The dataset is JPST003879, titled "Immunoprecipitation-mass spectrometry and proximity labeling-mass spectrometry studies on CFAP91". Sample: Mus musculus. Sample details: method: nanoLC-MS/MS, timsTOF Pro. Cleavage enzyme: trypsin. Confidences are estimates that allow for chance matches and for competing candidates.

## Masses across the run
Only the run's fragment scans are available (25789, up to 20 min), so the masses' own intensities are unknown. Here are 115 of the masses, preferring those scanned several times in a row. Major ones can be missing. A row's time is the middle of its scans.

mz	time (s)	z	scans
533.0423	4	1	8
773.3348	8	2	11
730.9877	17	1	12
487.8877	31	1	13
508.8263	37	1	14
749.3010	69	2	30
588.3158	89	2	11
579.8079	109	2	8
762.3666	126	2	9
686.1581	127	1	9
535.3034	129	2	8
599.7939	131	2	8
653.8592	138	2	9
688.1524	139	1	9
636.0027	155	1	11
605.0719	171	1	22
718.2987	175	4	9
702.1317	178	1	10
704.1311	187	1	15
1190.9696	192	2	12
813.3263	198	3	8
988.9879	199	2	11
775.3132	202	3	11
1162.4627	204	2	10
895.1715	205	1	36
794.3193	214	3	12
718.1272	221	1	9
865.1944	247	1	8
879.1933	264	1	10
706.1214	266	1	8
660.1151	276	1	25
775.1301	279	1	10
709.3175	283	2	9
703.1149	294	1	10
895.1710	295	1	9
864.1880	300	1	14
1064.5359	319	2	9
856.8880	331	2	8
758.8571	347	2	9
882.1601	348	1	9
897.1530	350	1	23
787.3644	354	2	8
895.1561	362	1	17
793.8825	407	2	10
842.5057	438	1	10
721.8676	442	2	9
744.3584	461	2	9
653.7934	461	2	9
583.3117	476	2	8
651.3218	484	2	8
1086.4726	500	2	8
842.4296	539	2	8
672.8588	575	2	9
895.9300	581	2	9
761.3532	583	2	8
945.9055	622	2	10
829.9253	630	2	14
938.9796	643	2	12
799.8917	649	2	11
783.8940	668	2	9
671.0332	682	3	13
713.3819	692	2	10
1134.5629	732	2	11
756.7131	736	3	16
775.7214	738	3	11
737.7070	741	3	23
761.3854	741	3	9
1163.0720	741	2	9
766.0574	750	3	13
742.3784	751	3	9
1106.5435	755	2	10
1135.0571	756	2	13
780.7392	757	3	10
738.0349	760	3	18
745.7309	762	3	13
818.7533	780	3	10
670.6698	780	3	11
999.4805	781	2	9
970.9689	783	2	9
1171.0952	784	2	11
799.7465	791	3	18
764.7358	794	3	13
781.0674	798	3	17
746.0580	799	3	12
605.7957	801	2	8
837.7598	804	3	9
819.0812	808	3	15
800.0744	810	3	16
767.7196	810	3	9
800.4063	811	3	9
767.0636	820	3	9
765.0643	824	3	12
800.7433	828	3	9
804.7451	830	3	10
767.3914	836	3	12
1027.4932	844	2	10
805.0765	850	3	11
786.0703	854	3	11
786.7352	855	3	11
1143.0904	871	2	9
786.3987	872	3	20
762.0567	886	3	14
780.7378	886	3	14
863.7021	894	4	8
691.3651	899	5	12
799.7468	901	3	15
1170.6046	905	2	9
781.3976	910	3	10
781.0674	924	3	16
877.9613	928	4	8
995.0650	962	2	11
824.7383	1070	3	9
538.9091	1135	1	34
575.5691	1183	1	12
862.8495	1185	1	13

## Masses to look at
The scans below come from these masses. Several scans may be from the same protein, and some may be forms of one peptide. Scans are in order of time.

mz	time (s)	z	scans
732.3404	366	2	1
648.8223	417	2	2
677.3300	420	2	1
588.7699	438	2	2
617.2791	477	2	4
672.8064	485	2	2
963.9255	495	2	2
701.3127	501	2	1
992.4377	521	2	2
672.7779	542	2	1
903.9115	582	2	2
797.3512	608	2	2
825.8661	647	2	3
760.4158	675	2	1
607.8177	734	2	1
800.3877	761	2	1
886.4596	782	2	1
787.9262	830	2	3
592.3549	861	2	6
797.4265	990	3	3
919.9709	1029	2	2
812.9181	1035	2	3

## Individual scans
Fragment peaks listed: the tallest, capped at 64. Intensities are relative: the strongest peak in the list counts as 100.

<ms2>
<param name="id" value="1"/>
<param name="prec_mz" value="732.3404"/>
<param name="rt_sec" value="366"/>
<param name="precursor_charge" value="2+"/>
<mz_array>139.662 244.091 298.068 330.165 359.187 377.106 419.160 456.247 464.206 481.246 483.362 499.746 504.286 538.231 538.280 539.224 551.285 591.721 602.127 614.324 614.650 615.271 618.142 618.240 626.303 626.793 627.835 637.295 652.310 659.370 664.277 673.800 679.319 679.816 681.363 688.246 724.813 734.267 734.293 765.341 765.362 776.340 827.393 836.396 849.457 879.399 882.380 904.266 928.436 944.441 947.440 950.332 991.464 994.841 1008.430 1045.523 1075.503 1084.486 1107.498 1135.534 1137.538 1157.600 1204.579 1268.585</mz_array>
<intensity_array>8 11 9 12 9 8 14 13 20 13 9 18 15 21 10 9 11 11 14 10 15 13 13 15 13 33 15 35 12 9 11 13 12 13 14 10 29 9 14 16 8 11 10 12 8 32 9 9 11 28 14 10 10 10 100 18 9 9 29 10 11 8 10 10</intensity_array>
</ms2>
ID: [Carbamidomethyl]-ADIVENQVM[Oxidation]DTR
Probability correct: 70%
Other candidates: none
Peak identities:
* 244.09 = b2
* 456.25 = b4
* 538.23 = y4
* 637.30 = y5
* 765.36 = y6
* 827.39 = b7
* 879.40 = y7
* 944.44 = y8-CH4SO
* 1008.43 = y8
* 1107.50 = y9

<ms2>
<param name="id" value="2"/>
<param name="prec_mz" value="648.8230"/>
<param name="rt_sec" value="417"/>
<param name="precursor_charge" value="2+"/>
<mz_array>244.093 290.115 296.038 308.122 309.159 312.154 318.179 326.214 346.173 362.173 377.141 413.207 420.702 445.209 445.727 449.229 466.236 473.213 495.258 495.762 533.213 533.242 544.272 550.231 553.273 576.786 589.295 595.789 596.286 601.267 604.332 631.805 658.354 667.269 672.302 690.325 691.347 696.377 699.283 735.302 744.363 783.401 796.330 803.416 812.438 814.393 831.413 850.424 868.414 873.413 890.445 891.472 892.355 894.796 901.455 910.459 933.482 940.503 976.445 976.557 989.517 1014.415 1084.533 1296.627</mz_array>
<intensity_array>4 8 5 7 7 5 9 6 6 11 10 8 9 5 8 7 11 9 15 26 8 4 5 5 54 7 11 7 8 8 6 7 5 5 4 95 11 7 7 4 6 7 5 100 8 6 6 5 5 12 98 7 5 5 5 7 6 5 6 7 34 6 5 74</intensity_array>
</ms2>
ID: GSYVSIHSSGFR
Probability correct: 99%
Other candidates: none
Peak identities:
* 290.12 = b3-H2O
* 308.12 = b3
* 445.73 = y8++
* 466.24 = y4
* 495.26 = y9++
* 553.27 = y5
* 576.79 = y10++
* 589.30 = b6-H2O
* 690.33 = y6
* 744.36 = b7
* 803.42 = y7
* 831.41 = b8
* 873.41 = y8-NH3
* 890.45 = y8
* 989.52 = y9
* 1296.63 = precursor

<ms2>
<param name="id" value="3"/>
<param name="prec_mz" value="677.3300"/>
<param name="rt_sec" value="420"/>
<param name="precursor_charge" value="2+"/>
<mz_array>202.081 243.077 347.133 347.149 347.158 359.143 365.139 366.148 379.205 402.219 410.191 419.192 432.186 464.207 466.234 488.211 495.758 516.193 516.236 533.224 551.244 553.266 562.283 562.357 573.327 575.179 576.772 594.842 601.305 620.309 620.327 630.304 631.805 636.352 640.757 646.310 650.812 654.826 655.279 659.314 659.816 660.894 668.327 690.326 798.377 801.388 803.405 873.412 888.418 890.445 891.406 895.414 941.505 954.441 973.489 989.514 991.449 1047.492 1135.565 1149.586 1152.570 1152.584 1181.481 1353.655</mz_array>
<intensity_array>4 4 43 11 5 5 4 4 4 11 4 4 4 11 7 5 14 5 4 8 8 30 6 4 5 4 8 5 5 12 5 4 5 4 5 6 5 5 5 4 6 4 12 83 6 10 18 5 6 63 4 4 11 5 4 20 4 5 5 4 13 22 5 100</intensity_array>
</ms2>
Against scan 2, the neutral mass is about 57.01 Da heavier. Shared peaks include that scan's y4, y5, y6, y7, y8 and y9. Shifted by that mass: scan 2's b3 to 365.14, b7 to 801.39, b8 to 888.42.
ID: [Carbamidomethyl]-GSYVSIHSSGFR
Probability correct: 75%
Other candidates: none
Peak identities:
* 202.08 = b2
* 347.13 = b3-H2O
* 365.14 = b3
* 379.21 = y3
* 402.22 = y7++
* 464.21 = b4
* 466.23 = y4
* 551.24 = b5
* 553.27 = y5
* 620.31 = y11++
* 646.31 = b6-H2O
* 668.33 = precursor-H2O++
* 690.33 = y6
* 801.39 = b7
* 803.41 = y7
* 873.41 = y8-NH3
* 888.42 = b8
* 890.45 = y8
* 989.51 = y9
* 1135.57 = y10-NH3
* 1152.58 = y10
* 1353.66 = precursor

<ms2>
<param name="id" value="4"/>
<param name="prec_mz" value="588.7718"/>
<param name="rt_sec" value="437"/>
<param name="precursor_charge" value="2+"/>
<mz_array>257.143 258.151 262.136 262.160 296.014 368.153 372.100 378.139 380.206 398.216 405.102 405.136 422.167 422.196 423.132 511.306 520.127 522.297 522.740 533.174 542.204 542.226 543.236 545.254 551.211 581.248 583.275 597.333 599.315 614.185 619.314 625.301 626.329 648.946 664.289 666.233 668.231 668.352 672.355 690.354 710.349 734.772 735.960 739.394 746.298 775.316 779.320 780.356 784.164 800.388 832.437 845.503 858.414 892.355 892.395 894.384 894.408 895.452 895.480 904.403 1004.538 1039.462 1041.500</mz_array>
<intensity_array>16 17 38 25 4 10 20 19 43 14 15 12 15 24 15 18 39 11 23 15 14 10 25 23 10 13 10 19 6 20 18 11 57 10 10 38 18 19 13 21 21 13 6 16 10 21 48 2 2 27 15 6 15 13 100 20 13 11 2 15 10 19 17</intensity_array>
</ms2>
ID: HFILDEC[Carbamidomethyl]DK
Probability correct: 99%
Other candidates: none
Peak identities:
* 257.14 = a2
* 262.14 = y2
* 380.21 = b3-H2O
* 398.22 = b3
* 405.10 = DEC[Carbamidomethyl] internal
* 405.14 = y3-NH3
* 422.17 = y3
* 511.31 = b4
* 520.13 = DEC[Carbamidomethyl]D internal
* 551.21 = y4
* 626.33 = b5
* 666.23 = y5
* 779.32 = y6
* 892.40 = y7
* 1039.46 = y8

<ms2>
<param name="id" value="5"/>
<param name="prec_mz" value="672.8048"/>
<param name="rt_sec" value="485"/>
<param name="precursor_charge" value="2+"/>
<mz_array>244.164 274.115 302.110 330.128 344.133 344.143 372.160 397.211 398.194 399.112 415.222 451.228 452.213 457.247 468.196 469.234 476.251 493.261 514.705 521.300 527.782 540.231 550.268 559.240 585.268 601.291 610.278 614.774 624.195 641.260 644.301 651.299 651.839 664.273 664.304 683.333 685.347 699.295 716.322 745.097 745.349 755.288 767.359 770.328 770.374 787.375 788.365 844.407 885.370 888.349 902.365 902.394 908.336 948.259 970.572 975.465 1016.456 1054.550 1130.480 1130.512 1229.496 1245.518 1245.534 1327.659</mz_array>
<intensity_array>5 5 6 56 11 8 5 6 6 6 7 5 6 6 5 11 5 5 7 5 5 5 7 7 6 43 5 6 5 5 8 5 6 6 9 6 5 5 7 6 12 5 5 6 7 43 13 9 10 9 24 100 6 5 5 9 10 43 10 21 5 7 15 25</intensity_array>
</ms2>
ID: VDDIDWDQNPK
Probability correct: 99%
Other candidates: none
Peak identities:
* 244.16 = y2
* 302.11 = DW internal
* 330.13 = b3
* 344.14 = DDI internal
* 469.23 = y4-NH3
* 540.23 = b5-H2O
* 601.29 = y5
* 787.38 = y6
* 885.37 = y7-NH3
* 902.39 = y7
* 1130.51 = y9
* 1245.53 = y10

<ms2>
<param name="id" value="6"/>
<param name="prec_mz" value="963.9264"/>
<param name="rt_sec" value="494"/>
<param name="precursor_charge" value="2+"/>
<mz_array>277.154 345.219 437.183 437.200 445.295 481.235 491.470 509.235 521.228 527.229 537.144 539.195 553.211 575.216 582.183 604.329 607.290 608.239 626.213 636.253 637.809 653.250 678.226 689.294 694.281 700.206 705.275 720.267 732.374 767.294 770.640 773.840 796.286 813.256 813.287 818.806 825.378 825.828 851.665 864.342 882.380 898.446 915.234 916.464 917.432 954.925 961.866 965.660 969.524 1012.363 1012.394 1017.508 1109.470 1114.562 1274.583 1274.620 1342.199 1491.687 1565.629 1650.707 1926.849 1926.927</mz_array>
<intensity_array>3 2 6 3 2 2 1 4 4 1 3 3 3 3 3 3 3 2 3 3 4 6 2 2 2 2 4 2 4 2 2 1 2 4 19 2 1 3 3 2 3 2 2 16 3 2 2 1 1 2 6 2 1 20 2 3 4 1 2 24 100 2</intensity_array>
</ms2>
ID: YLC[Carbamidomethyl]TDC[Carbamidomethyl]PTPSQC[Carbamidomethyl]VVAR
Probability correct: 99%
Other candidates: none
Peak identities:
* 277.15 = b2
* 345.22 = y3
* 437.18 = b3
* 537.14 = C[Carbamidomethyl]TDC[Carbamidomethyl] internal
* 604.33 = y5
* 637.81 = y11++
* 653.25 = b5
* 732.37 = y6
* 813.29 = b6
* 882.38 = y15++
* 898.45 = y8-H2O
* 916.46 = y8
* 954.93 = precursor-H2O++
* 1017.51 = y9
* 1114.56 = y10
* 1274.58 = y11
* 1565.63 = b13-NH3
* 1650.71 = y14
* 1926.85 = precursor

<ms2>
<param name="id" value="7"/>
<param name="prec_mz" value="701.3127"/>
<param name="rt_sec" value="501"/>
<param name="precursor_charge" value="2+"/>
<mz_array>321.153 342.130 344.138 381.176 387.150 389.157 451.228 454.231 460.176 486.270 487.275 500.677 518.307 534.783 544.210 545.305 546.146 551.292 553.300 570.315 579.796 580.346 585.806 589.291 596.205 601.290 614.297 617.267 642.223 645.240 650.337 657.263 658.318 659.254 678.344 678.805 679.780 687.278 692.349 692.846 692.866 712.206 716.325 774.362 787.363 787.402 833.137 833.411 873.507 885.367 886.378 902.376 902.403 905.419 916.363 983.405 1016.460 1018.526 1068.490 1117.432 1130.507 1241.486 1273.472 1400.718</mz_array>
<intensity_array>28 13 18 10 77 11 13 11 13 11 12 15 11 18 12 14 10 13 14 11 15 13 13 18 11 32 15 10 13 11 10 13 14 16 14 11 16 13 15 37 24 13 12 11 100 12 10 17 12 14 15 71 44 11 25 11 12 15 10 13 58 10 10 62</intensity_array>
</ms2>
Relative to scan 5, this peptide measures about 57.02 Da heavier. The peaks in common include that scan's y5, y6, y7 and y9. Moved by the same mass: scan 5's b3 to 387.15.
ID: [Carbamidomethyl]-VDDIDWDQNPK
Probability correct: 60%
Other candidates: VD[Carbamidomethyl]DIDWDQNPK, 10%
The site of the modification is ambiguous.
Peak identities for the leading candidate:
* 387.15 = b3
* 486.27 = y4
* 544.21 = WDQN internal
* 601.29 = y5
* 787.36 = y6
* 885.37 = y7-NH3
* 902.40 = y7
* 916.36 = b7
* 1130.51 = y9

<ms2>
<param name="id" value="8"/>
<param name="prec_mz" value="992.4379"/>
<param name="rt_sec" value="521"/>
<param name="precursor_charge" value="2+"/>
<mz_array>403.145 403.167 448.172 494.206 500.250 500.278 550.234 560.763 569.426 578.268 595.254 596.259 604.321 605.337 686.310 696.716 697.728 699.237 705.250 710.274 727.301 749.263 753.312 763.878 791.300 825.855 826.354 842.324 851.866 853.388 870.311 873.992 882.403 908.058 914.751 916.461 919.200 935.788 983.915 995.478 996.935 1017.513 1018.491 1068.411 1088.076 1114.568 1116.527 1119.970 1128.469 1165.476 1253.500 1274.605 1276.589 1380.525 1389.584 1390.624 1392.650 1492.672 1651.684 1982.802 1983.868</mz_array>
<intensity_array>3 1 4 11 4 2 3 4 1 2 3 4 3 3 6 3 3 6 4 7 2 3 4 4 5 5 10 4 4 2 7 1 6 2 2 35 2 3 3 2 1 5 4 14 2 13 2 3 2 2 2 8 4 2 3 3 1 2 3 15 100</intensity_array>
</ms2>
Compared with scan 6, the neutral mass is about 57.02 Da heavier. Recurring here: that scan's y5, y8, y9, y10 and y11. Shifted by that mass: that scan's b3 to 494.21, b5 to 710.27, b6 to 870.31.
ID: [Carbamidomethyl]-YLC[Carbamidomethyl]TDC[Carbamidomethyl]PTPSQC[Carbamidomethyl]VVAR
Probability correct: 90%
Other candidates: none
Peak identities:
* 494.21 = b3
* 500.25 = y9-H2O++
* 595.25 = b4
* 604.32 = y5
* 686.31 = y12-H2O++
* 710.27 = b5
* 825.86 = y14++
* 870.31 = b6
* 882.40 = y15++
* 916.46 = y8
* 1017.51 = y9
* 1068.41 = b8
* 1114.57 = y10
* 1274.61 = y11
* 1983.87 = precursor

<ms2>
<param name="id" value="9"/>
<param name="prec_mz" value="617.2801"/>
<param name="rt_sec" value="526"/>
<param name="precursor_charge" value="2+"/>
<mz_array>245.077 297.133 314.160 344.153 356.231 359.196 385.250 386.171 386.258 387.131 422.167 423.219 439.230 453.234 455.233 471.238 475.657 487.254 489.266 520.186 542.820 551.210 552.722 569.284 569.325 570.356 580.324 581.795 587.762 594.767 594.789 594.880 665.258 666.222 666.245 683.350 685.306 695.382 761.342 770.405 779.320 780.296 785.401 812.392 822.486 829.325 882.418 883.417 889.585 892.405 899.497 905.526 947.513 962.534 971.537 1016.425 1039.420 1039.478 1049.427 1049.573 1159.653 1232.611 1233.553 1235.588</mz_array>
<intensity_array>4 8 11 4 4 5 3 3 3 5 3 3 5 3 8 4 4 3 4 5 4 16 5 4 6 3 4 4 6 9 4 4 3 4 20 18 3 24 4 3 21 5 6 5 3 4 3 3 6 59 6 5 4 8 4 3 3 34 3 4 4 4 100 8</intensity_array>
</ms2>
Relative to scan 4, the neutral mass is about 57.02 Da heavier. Recurring here: scan 4's y3, y4, y5, y6, y7 and y8. Moved by the same mass: that scan's b3 to 455.23, b5 to 683.35.
ID: [Carbamidomethyl]-HFILDEC[Carbamidomethyl]DK
Probability correct: 85%
Other candidates: H[Carbamidomethyl]FILDEC[Carbamidomethyl]DK, 5%
The site of the modification is ambiguous.
Peak identities for the leading candidate:
* 314.16 = a2
* 422.17 = y3
* 455.23 = b3
* 489.27 = FILD internal
* 551.21 = y4
* 666.25 = y5
* 683.35 = b5
* 779.32 = y6
* 812.39 = b6
* 892.41 = y7
* 1039.48 = y8
* 1233.55 = precursor

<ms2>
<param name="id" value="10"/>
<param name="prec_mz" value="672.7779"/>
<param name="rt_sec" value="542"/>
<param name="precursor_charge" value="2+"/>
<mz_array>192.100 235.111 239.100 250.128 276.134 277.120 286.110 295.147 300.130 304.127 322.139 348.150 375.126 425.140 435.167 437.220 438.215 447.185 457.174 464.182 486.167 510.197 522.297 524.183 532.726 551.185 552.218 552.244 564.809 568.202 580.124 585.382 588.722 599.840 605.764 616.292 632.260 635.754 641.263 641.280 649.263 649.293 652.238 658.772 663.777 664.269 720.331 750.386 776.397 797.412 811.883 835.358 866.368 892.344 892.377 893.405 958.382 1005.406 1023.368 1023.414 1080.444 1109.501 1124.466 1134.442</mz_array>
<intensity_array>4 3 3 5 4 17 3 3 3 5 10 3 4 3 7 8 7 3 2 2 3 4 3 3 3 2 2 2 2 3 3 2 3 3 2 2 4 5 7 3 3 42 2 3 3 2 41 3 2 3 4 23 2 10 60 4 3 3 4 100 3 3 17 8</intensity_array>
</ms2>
ID: [Carbamidomethyl]-YTMGDAPDFDR
Probability correct: 85%
Other candidates: none
Peak identities:
* 304.13 = b2-H2O
* 322.14 = b2
* 435.17 = b3-H2O
* 510.20 = b4
* 552.24 = y4
* 632.26 = y5-NH3
* 649.29 = y5
* 663.78 = precursor-H2O++
* 664.27 = precursor-NH3++
* 720.33 = y6
* 835.36 = y7
* 892.38 = y8
* 1005.41 = y9-H2O
* 1023.41 = y9
* 1124.47 = y10

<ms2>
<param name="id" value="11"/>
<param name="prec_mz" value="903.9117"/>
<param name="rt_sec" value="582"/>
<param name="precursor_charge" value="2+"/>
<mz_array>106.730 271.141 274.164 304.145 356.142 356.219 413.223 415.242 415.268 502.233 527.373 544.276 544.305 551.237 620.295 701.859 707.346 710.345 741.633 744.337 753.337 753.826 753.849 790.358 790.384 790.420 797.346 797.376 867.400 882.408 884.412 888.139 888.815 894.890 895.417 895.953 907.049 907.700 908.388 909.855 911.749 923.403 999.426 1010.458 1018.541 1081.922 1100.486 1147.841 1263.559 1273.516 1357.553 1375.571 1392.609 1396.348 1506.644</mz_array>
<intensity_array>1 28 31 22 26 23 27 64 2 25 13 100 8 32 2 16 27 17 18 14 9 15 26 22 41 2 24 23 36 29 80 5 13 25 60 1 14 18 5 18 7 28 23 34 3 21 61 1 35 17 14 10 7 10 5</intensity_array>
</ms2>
ID: [Carbamidomethyl]-MLLEYTDSSYDEKR
Probability correct: 75%
Other candidates: none
Peak identities:
* 356.22 = LLE internal
* 415.24 = b3
* 544.28 = b4
* 707.35 = b5
* 710.35 = y5
* 744.34 = y12-H2O++
* 753.34 = y12++
* 790.38 = b6-H2O
* 797.38 = y6
* 867.40 = y7-NH3
* 884.41 = y7
* 895.42 = precursor-NH3++
* 923.40 = b7
* 999.43 = y8
* 1010.46 = b8
* 1100.49 = y9
* 1263.56 = y10
* 1357.55 = b11-H2O
* 1375.57 = b11
* 1392.61 = y11

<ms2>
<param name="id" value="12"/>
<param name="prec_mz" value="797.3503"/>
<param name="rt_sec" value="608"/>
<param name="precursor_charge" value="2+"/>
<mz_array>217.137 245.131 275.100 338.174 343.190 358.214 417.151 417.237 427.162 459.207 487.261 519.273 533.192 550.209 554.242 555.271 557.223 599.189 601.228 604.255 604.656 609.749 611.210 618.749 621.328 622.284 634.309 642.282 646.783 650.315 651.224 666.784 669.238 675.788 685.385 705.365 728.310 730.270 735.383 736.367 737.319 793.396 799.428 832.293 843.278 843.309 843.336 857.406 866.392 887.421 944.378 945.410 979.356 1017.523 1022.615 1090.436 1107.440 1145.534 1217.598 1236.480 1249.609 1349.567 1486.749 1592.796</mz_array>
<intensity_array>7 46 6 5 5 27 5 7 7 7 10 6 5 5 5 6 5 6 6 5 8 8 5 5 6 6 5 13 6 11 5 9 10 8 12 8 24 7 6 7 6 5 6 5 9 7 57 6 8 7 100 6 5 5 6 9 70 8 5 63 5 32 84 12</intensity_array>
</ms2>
ID: MLLEYTDSSYDEK
Probability correct: 99%
Other candidates: none
Peak identities:
* 217.14 = a2
* 245.13 = b2
* 358.21 = b3
* 487.26 = b4
* 554.24 = y4
* 618.75 = y10++
* 650.32 = b5
* 728.31 = y6
* 843.34 = y7
* 866.39 = b7
* 944.38 = y8
* 1107.44 = y9
* 1236.48 = y10
* 1349.57 = y11

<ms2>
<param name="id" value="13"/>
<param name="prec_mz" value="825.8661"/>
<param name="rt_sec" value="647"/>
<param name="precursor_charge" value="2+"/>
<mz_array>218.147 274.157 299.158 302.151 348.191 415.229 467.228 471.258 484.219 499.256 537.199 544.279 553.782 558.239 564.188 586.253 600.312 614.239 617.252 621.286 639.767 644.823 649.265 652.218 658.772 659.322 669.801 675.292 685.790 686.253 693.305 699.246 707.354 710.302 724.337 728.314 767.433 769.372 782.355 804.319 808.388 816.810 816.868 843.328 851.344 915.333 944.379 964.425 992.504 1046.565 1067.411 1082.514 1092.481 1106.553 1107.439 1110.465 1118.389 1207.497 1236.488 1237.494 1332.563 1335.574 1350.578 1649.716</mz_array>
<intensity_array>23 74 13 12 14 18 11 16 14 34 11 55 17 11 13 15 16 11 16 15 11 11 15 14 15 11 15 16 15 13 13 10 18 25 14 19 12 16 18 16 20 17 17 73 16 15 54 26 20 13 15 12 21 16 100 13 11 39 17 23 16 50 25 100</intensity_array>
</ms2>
Against scan 12, the neutral mass is about 57.03 Da heavier. Recurring here: scan 12's y6, y7, y8, y9 and y10. Shifted by that mass: that scan's b5 to 707.35.
ID: [Carbamidomethyl]-MLLEYTDSSYDEK
Probability correct: 65%
Other candidates: none
Peak identities:
* 274.16 = a2
* 302.15 = b2
* 415.23 = b3
* 544.28 = b4
* 675.29 = y11++
* 707.35 = b5
* 710.30 = y6-H2O
* 728.31 = y6
* 808.39 = b6
* 816.87 = precursor-H2O++
* 843.33 = y7
* 944.38 = y8
* 1107.44 = y9
* 1236.49 = y10
* 1237.49 = y10 M+1
* 1332.56 = y11-NH3

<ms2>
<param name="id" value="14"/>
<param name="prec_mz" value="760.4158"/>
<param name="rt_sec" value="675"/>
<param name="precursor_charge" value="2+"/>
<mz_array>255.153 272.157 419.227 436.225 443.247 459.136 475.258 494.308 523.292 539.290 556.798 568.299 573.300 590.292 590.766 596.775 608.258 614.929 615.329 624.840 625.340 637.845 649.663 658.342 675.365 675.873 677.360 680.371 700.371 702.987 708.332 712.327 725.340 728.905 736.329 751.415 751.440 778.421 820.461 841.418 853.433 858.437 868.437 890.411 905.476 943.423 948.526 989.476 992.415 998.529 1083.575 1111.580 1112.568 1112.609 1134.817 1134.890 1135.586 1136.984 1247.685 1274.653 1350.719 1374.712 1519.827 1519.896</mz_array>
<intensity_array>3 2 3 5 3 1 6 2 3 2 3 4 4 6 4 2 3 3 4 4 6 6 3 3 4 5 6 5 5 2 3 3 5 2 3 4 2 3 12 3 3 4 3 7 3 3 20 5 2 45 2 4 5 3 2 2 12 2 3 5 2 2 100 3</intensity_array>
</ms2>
ID: [Carbamidomethyl]-LTLHGLQQYYVK
Probability correct: 85%
Other candidates: none
Peak identities:
* 272.16 = b2
* 568.30 = y9++
* 624.84 = y10++
* 675.37 = y11++
* 700.37 = y5
* 751.42 = precursor-H2O++
* 820.46 = b7
* 948.53 = b8
* 998.53 = y8
* 1111.58 = b9
* 1135.59 = y9
* 1274.65 = b10
* 1519.83 = precursor

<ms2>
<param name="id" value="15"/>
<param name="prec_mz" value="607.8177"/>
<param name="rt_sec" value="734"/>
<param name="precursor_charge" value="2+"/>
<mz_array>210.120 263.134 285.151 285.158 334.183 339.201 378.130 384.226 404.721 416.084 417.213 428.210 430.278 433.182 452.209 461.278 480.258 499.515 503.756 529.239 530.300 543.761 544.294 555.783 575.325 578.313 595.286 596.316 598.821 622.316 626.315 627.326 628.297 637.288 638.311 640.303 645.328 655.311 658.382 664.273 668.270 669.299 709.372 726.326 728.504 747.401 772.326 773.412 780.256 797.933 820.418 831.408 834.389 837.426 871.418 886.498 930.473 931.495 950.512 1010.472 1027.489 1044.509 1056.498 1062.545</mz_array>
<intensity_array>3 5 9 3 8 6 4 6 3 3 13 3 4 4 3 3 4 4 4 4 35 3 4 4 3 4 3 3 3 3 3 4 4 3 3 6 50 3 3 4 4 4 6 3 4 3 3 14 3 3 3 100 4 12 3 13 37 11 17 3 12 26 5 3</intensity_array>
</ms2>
ID: [Carbamidomethyl]-LNVWDIGGQR
Probability correct: 85%
Other candidates: none
Peak identities:
* 285.16 = b2
* 384.23 = b3
* 417.21 = y4
* 530.30 = y5
* 598.82 = precursor-H2O++
* 627.33 = y6-H2O
* 628.30 = y6-NH3
* 645.33 = y6
* 831.41 = y7
* 837.43 = b7-H2O
* 930.47 = y8
* 1027.49 = y9-NH3
* 1044.51 = y9

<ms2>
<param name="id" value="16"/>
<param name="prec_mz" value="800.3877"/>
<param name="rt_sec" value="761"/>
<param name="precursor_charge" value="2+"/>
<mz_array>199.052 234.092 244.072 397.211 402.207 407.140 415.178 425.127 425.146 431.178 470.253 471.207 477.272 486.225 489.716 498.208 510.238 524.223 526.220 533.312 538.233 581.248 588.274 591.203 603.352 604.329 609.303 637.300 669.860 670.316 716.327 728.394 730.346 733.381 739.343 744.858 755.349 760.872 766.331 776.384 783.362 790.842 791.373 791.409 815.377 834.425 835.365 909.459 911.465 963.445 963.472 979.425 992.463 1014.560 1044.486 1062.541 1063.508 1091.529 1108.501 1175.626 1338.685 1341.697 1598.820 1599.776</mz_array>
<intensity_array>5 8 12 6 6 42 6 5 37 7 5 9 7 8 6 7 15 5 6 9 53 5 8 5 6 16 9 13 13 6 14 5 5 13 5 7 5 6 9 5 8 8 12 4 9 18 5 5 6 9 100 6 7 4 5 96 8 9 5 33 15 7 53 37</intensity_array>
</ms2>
ID: C[Carbamidomethyl]TYIVETEAWVTK
Probability correct: 99%
Other candidates: none
Peak identities:
* 234.09 = a2
* 244.07 = b2-H2O
* 407.14 = b3-H2O
* 425.15 = b3
* 431.18 = ETEA internal
* 510.24 = a4
* 533.31 = y4
* 538.23 = b4
* 609.30 = a5
* 637.30 = b5
* 669.86 = y11++
* 733.38 = y6
* 766.33 = b6
* 791.37 = precursor-H2O++
* 834.43 = y7
* 963.47 = y8
* 1062.54 = y9
* 1175.63 = y10
* 1338.69 = y11

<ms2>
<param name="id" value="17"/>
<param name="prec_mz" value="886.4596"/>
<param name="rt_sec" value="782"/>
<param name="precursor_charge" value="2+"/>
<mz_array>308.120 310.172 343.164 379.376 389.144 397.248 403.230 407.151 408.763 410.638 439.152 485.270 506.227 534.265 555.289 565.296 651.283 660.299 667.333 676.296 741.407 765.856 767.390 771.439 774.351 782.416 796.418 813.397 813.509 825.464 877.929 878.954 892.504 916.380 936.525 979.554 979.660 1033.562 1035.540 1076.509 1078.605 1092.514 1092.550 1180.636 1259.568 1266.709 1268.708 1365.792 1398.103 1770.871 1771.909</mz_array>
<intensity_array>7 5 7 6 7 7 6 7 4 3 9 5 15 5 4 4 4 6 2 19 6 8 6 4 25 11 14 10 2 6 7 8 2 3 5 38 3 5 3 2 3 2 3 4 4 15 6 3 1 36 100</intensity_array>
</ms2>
ID: [Carbamidomethyl]-DYAVSTVPVADSLHLK
Probability correct: 30%
Other candidates: D[Carbamidomethyl]YAVSTVPVADSLHLK, 5%
The site of the modification is ambiguous.
Peak identities for the leading candidate:
* 308.12 = a2
* 389.14 = b3-H2O
* 397.25 = y3
* 407.15 = b3
* 506.23 = b4
* 676.30 = b6-H2O
* 813.40 = b15++
* 877.93 = precursor-NH3++
* 979.55 = y9
* 1078.61 = y10
* 1266.71 = y12
* 1365.79 = y13
* 1771.91 = precursor

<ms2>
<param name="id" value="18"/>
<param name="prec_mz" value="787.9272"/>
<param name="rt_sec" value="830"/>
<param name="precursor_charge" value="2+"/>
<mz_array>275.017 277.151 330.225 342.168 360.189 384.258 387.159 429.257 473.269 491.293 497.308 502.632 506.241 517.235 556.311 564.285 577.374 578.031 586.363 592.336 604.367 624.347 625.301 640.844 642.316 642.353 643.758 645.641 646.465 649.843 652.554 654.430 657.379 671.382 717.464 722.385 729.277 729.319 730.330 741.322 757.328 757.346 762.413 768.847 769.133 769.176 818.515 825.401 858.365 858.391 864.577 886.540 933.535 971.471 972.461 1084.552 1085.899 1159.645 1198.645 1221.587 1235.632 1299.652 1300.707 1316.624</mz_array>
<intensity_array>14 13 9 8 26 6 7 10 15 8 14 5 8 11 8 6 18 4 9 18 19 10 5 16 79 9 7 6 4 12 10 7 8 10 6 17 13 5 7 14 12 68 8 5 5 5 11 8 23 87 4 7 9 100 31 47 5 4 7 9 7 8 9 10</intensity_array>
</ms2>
ID: LYTLILTDPDAPSR
Probability correct: 90%
Other candidates: none
Peak identities:
* 277.15 = b2
* 360.19 = b3-H2O
* 473.27 = b4-H2O
* 491.29 = b4
* 586.36 = b5-H2O
* 604.37 = b5
* 625.30 = y6-NH3
* 640.84 = y12-H2O++
* 642.32 = y6
* 649.84 = y12++
* 717.46 = b6
* 722.39 = y13-H2O++
* 757.35 = y7
* 818.52 = b7
* 858.39 = y8
* 933.54 = b8
* 971.47 = y9
* 1084.55 = y10
* 1198.65 = b11-H2O

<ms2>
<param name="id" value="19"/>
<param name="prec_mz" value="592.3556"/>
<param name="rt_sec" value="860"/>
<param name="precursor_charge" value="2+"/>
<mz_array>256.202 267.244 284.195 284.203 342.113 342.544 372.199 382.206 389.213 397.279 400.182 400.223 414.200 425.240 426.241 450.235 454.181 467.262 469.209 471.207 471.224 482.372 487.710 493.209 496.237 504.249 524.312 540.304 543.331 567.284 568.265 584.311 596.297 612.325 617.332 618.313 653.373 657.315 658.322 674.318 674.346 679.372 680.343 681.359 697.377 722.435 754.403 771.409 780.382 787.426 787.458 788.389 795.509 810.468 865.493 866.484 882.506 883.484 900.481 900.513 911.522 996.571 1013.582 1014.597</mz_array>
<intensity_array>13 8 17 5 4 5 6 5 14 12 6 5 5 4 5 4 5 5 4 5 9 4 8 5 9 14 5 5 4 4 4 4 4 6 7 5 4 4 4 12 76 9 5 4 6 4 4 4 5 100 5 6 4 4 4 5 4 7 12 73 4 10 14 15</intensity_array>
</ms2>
ID: [Carbamidomethyl]-ILLLGLDNAGK
Probability correct: 80%
Other candidates: none
Peak identities:
* 256.20 = a2
* 284.20 = b2
* 389.21 = y4
* 397.28 = b3
* 400.18 = GLDN internal
* 414.20 = LDNA internal
* 504.25 = y5
* 617.33 = y6
* 657.32 = y7-NH3
* 674.35 = y7
* 787.43 = y8
* 795.51 = b7
* 882.51 = y9-H2O
* 883.48 = y9-NH3
* 900.51 = y9
* 996.57 = y10-NH3
* 1013.58 = y10

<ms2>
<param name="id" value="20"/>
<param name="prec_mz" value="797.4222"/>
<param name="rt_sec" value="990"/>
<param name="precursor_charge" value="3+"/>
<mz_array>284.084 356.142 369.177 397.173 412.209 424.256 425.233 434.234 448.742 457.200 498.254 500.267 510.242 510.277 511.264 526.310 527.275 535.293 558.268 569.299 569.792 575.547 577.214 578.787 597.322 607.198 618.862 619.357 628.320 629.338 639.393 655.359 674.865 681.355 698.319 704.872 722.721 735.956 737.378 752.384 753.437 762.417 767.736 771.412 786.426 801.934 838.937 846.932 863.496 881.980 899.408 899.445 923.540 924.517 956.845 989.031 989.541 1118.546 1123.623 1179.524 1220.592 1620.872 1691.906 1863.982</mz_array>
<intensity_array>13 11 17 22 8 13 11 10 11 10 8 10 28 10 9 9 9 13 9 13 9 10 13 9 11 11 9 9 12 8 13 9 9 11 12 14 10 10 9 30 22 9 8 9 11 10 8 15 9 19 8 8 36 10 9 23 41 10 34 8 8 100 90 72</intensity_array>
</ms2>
ID: [Carbamidomethyl]-QDLLTAAPASEIAEGLNLHTIR
Probability correct: 40%
Other candidates: QD[Carbamidomethyl]LLTAAPASEIAEGLNLHTIR, 25%
The site of the modification is ambiguous.
Peak identities for the leading candidate:
* 284.08 = b2-NH3
* 397.17 = b3-NH3
* 498.25 = PASEI internal
* 526.31 = y4
* 527.28 = b4
* 618.86 = y11++
* 628.32 = b5
* 639.39 = y5
* 674.87 = y12-NH3++
* 681.36 = b6-H2O
* 752.38 = b7-H2O
* 753.44 = y6
* 762.42 = y14++
* 801.93 = y15-H2O++
* 881.98 = y17++
* 923.54 = y8
* 989.03 = y19++
* 1123.62 = y10
* 1620.87 = y15
* 1691.91 = y16
* 1863.98 = y18

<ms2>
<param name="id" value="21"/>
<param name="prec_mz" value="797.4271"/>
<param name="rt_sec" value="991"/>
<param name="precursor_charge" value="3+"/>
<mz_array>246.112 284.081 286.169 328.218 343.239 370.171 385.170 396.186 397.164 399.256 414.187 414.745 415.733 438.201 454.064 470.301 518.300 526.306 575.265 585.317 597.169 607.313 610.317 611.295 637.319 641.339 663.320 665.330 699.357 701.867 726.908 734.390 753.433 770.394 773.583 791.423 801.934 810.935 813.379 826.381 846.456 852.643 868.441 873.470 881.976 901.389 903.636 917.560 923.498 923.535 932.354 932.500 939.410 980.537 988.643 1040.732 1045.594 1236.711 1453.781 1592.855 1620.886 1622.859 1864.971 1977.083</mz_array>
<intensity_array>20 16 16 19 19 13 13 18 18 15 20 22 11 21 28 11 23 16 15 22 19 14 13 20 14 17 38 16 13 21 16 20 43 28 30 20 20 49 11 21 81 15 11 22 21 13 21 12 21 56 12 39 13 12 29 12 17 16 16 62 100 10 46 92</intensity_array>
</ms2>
ID: QD[Carbamidomethyl]LLTAAPASEIAEGLNLHTIR
Probability correct: 30%
Other candidates: none
Peak identities:
* 385.17 = PASE internal
* 396.19 = b3-H2O
* 397.16 = b3-NH3
* 526.31 = y4
* 610.32 = b5-H2O
* 611.30 = b5-NH3
* 699.36 = b6
* 753.43 = y6
* 770.39 = b7
* 791.42 = precursor-H2O+++
* 801.93 = y15-H2O++
* 810.94 = y15++
* 846.46 = y16++
* 873.47 = y17-NH3++
* 881.98 = y17++
* 923.50 = y18-H2O++
* 923.54 = y8
* 932.50 = y18++
* 980.54 = y19-NH3++
* 1045.59 = y20++
* 1236.71 = y11
* 1620.89 = y15
* 1864.97 = b18
* 1977.08 = y19

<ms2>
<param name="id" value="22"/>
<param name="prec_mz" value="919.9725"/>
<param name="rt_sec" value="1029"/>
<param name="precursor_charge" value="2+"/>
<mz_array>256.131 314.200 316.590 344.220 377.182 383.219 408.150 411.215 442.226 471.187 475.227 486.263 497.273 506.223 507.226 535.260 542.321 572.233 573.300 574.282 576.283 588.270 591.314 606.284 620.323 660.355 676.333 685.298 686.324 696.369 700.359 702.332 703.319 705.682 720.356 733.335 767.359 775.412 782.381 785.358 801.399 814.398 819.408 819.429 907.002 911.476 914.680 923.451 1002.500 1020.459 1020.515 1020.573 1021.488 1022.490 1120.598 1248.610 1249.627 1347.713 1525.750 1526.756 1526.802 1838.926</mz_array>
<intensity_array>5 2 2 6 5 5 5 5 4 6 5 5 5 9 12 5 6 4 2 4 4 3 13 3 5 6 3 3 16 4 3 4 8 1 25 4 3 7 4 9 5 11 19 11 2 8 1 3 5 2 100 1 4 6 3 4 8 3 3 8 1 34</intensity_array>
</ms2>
ID: TLVNYEVPQFLDC[Carbamidomethyl]LK
Probability correct: 90%
Other candidates: none
Peak identities:
* 377.18 = VNY internal
* 506.22 = VNYE internal
* 535.26 = y4
* 573.30 = b5-H2O
* 574.28 = b5-NH3
* 591.31 = b5
* 703.32 = b6-NH3
* 720.36 = b6
* 801.40 = b7-H2O
* 819.43 = b7
* 911.48 = precursor-NH3++
* 923.45 = y7
* 1002.50 = y8-H2O
* 1020.52 = y8
* 1248.61 = y10
* 1525.75 = y12
* 1838.93 = precursor

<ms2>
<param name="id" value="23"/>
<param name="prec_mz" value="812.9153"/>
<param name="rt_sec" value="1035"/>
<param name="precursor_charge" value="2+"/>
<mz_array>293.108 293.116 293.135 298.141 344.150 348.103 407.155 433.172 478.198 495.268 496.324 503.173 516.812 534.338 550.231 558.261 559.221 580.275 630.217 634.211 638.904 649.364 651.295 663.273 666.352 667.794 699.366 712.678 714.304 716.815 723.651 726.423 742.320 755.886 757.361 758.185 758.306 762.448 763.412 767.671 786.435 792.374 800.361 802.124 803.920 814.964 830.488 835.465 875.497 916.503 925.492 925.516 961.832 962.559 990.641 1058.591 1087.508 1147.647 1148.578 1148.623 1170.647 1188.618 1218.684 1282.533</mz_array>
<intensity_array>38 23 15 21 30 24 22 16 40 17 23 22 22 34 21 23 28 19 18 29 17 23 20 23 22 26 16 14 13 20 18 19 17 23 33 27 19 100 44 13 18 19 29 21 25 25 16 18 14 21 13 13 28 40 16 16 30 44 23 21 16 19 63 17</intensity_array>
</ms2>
ID: NYEAANSLIQNLFK
Probability correct: 90%
Other candidates: none
Peak identities:
* 407.16 = b3
* 478.20 = b4
* 649.36 = y5
* 663.27 = b6
* 755.89 = y13++
* 762.45 = y6
* 803.92 = precursor-H2O++
* 962.56 = y8
* 1058.59 = y9-H2O
* 1087.51 = b10-NH3
* 1147.65 = y10
* 1218.68 = y11

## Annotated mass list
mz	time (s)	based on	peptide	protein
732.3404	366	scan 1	[Carbamidomethyl]-ADIVENQVM[Oxidation]DTR (uncertain)	Gstm1, if the peptide is right
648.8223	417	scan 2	GSYVSIHSSGFR	Ddx39b (or a close relative)
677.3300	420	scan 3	[Carbamidomethyl]-GSYVSIHSSGFR (uncertain)	Ddx39b (or a close relative), if the peptide is right
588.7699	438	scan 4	HFILDEC[Carbamidomethyl]DK	Ddx39b
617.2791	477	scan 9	[Carbamidomethyl]-HFILDEC[Carbamidomethyl]DK (site uncertain)	Ddx39b
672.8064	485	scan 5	VDDIDWDQNPK	Piwil1
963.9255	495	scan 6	YLC[Carbamidomethyl]TDC[Carbamidomethyl]PTPSQC[Carbamidomethyl]VVAR	Piwil1
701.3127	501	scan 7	[Carbamidomethyl]-VDDIDWDQNPK (uncertain)	Piwil1, if the peptide is right
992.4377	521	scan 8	[Carbamidomethyl]-YLC[Carbamidomethyl]TDC[Carbamidomethyl]PTPSQC[Carbamidomethyl]VVAR	Piwil1
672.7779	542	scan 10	[Carbamidomethyl]-YTMGDAPDFDR	Gstm1
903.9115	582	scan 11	[Carbamidomethyl]-MLLEYTDSSYDEKR (uncertain)	Gstm1, if the peptide is right
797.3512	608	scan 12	MLLEYTDSSYDEK	Gstm1
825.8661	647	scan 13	[Carbamidomethyl]-MLLEYTDSSYDEK (uncertain)	Gstm1, if the peptide is right
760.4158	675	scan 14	[Carbamidomethyl]-LTLHGLQQYYVK	Ddx39b (or a close relative)
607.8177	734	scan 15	[Carbamidomethyl]-LNVWDIGGQR	Arl3
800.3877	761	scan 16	C[Carbamidomethyl]TYIVETEAWVTK	Cst12
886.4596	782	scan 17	[Carbamidomethyl]-DYAVSTVPVADSLHLK (only a guess)	Ddah1, if the peptide is right
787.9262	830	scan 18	LYTLILTDPDAPSR	Pbp2
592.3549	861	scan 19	[Carbamidomethyl]-ILLLGLDNAGK (uncertain)	Arl3 (or a close relative), if the peptide is right
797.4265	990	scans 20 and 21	[Carbamidomethyl]-QDLLTAAPASEIAEGLNLHTIR (only a guess)	Arl3, if the peptide is right
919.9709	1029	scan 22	TLVNYEVPQFLDC[Carbamidomethyl]LK	Piwil1
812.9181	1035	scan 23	NYEAANSLIQNLFK	Piwil1

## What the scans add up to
- Scans 2, 4, 9 and 14: 3 peptides of Spliceosome RNA helicase Ddx39b (Ddx39b, Q9Z1N5). These scans cover residues 37-48, 192-200 and 257-268 of its 428 residues. 2 of the peptides could also come from a close relative. Scan 3 may belong here too.
- Scans 5, 6, 8, 22 and 23: 4 peptides of Piwi-like protein 1 (Piwil1, Q9JMB7). These scans cover residues 320-330, 505-518, 575-590 and 712-726 of its 862 residues. Scan 7 may belong here too.
- Scans 10 and 12: 2 peptides of Glutathione S-transferase Mu 1 (Gstm1, P10649). These scans cover residues 19-31 and 33-43 of its 218 residues. Scans 1, 11 and 13 may belong here too.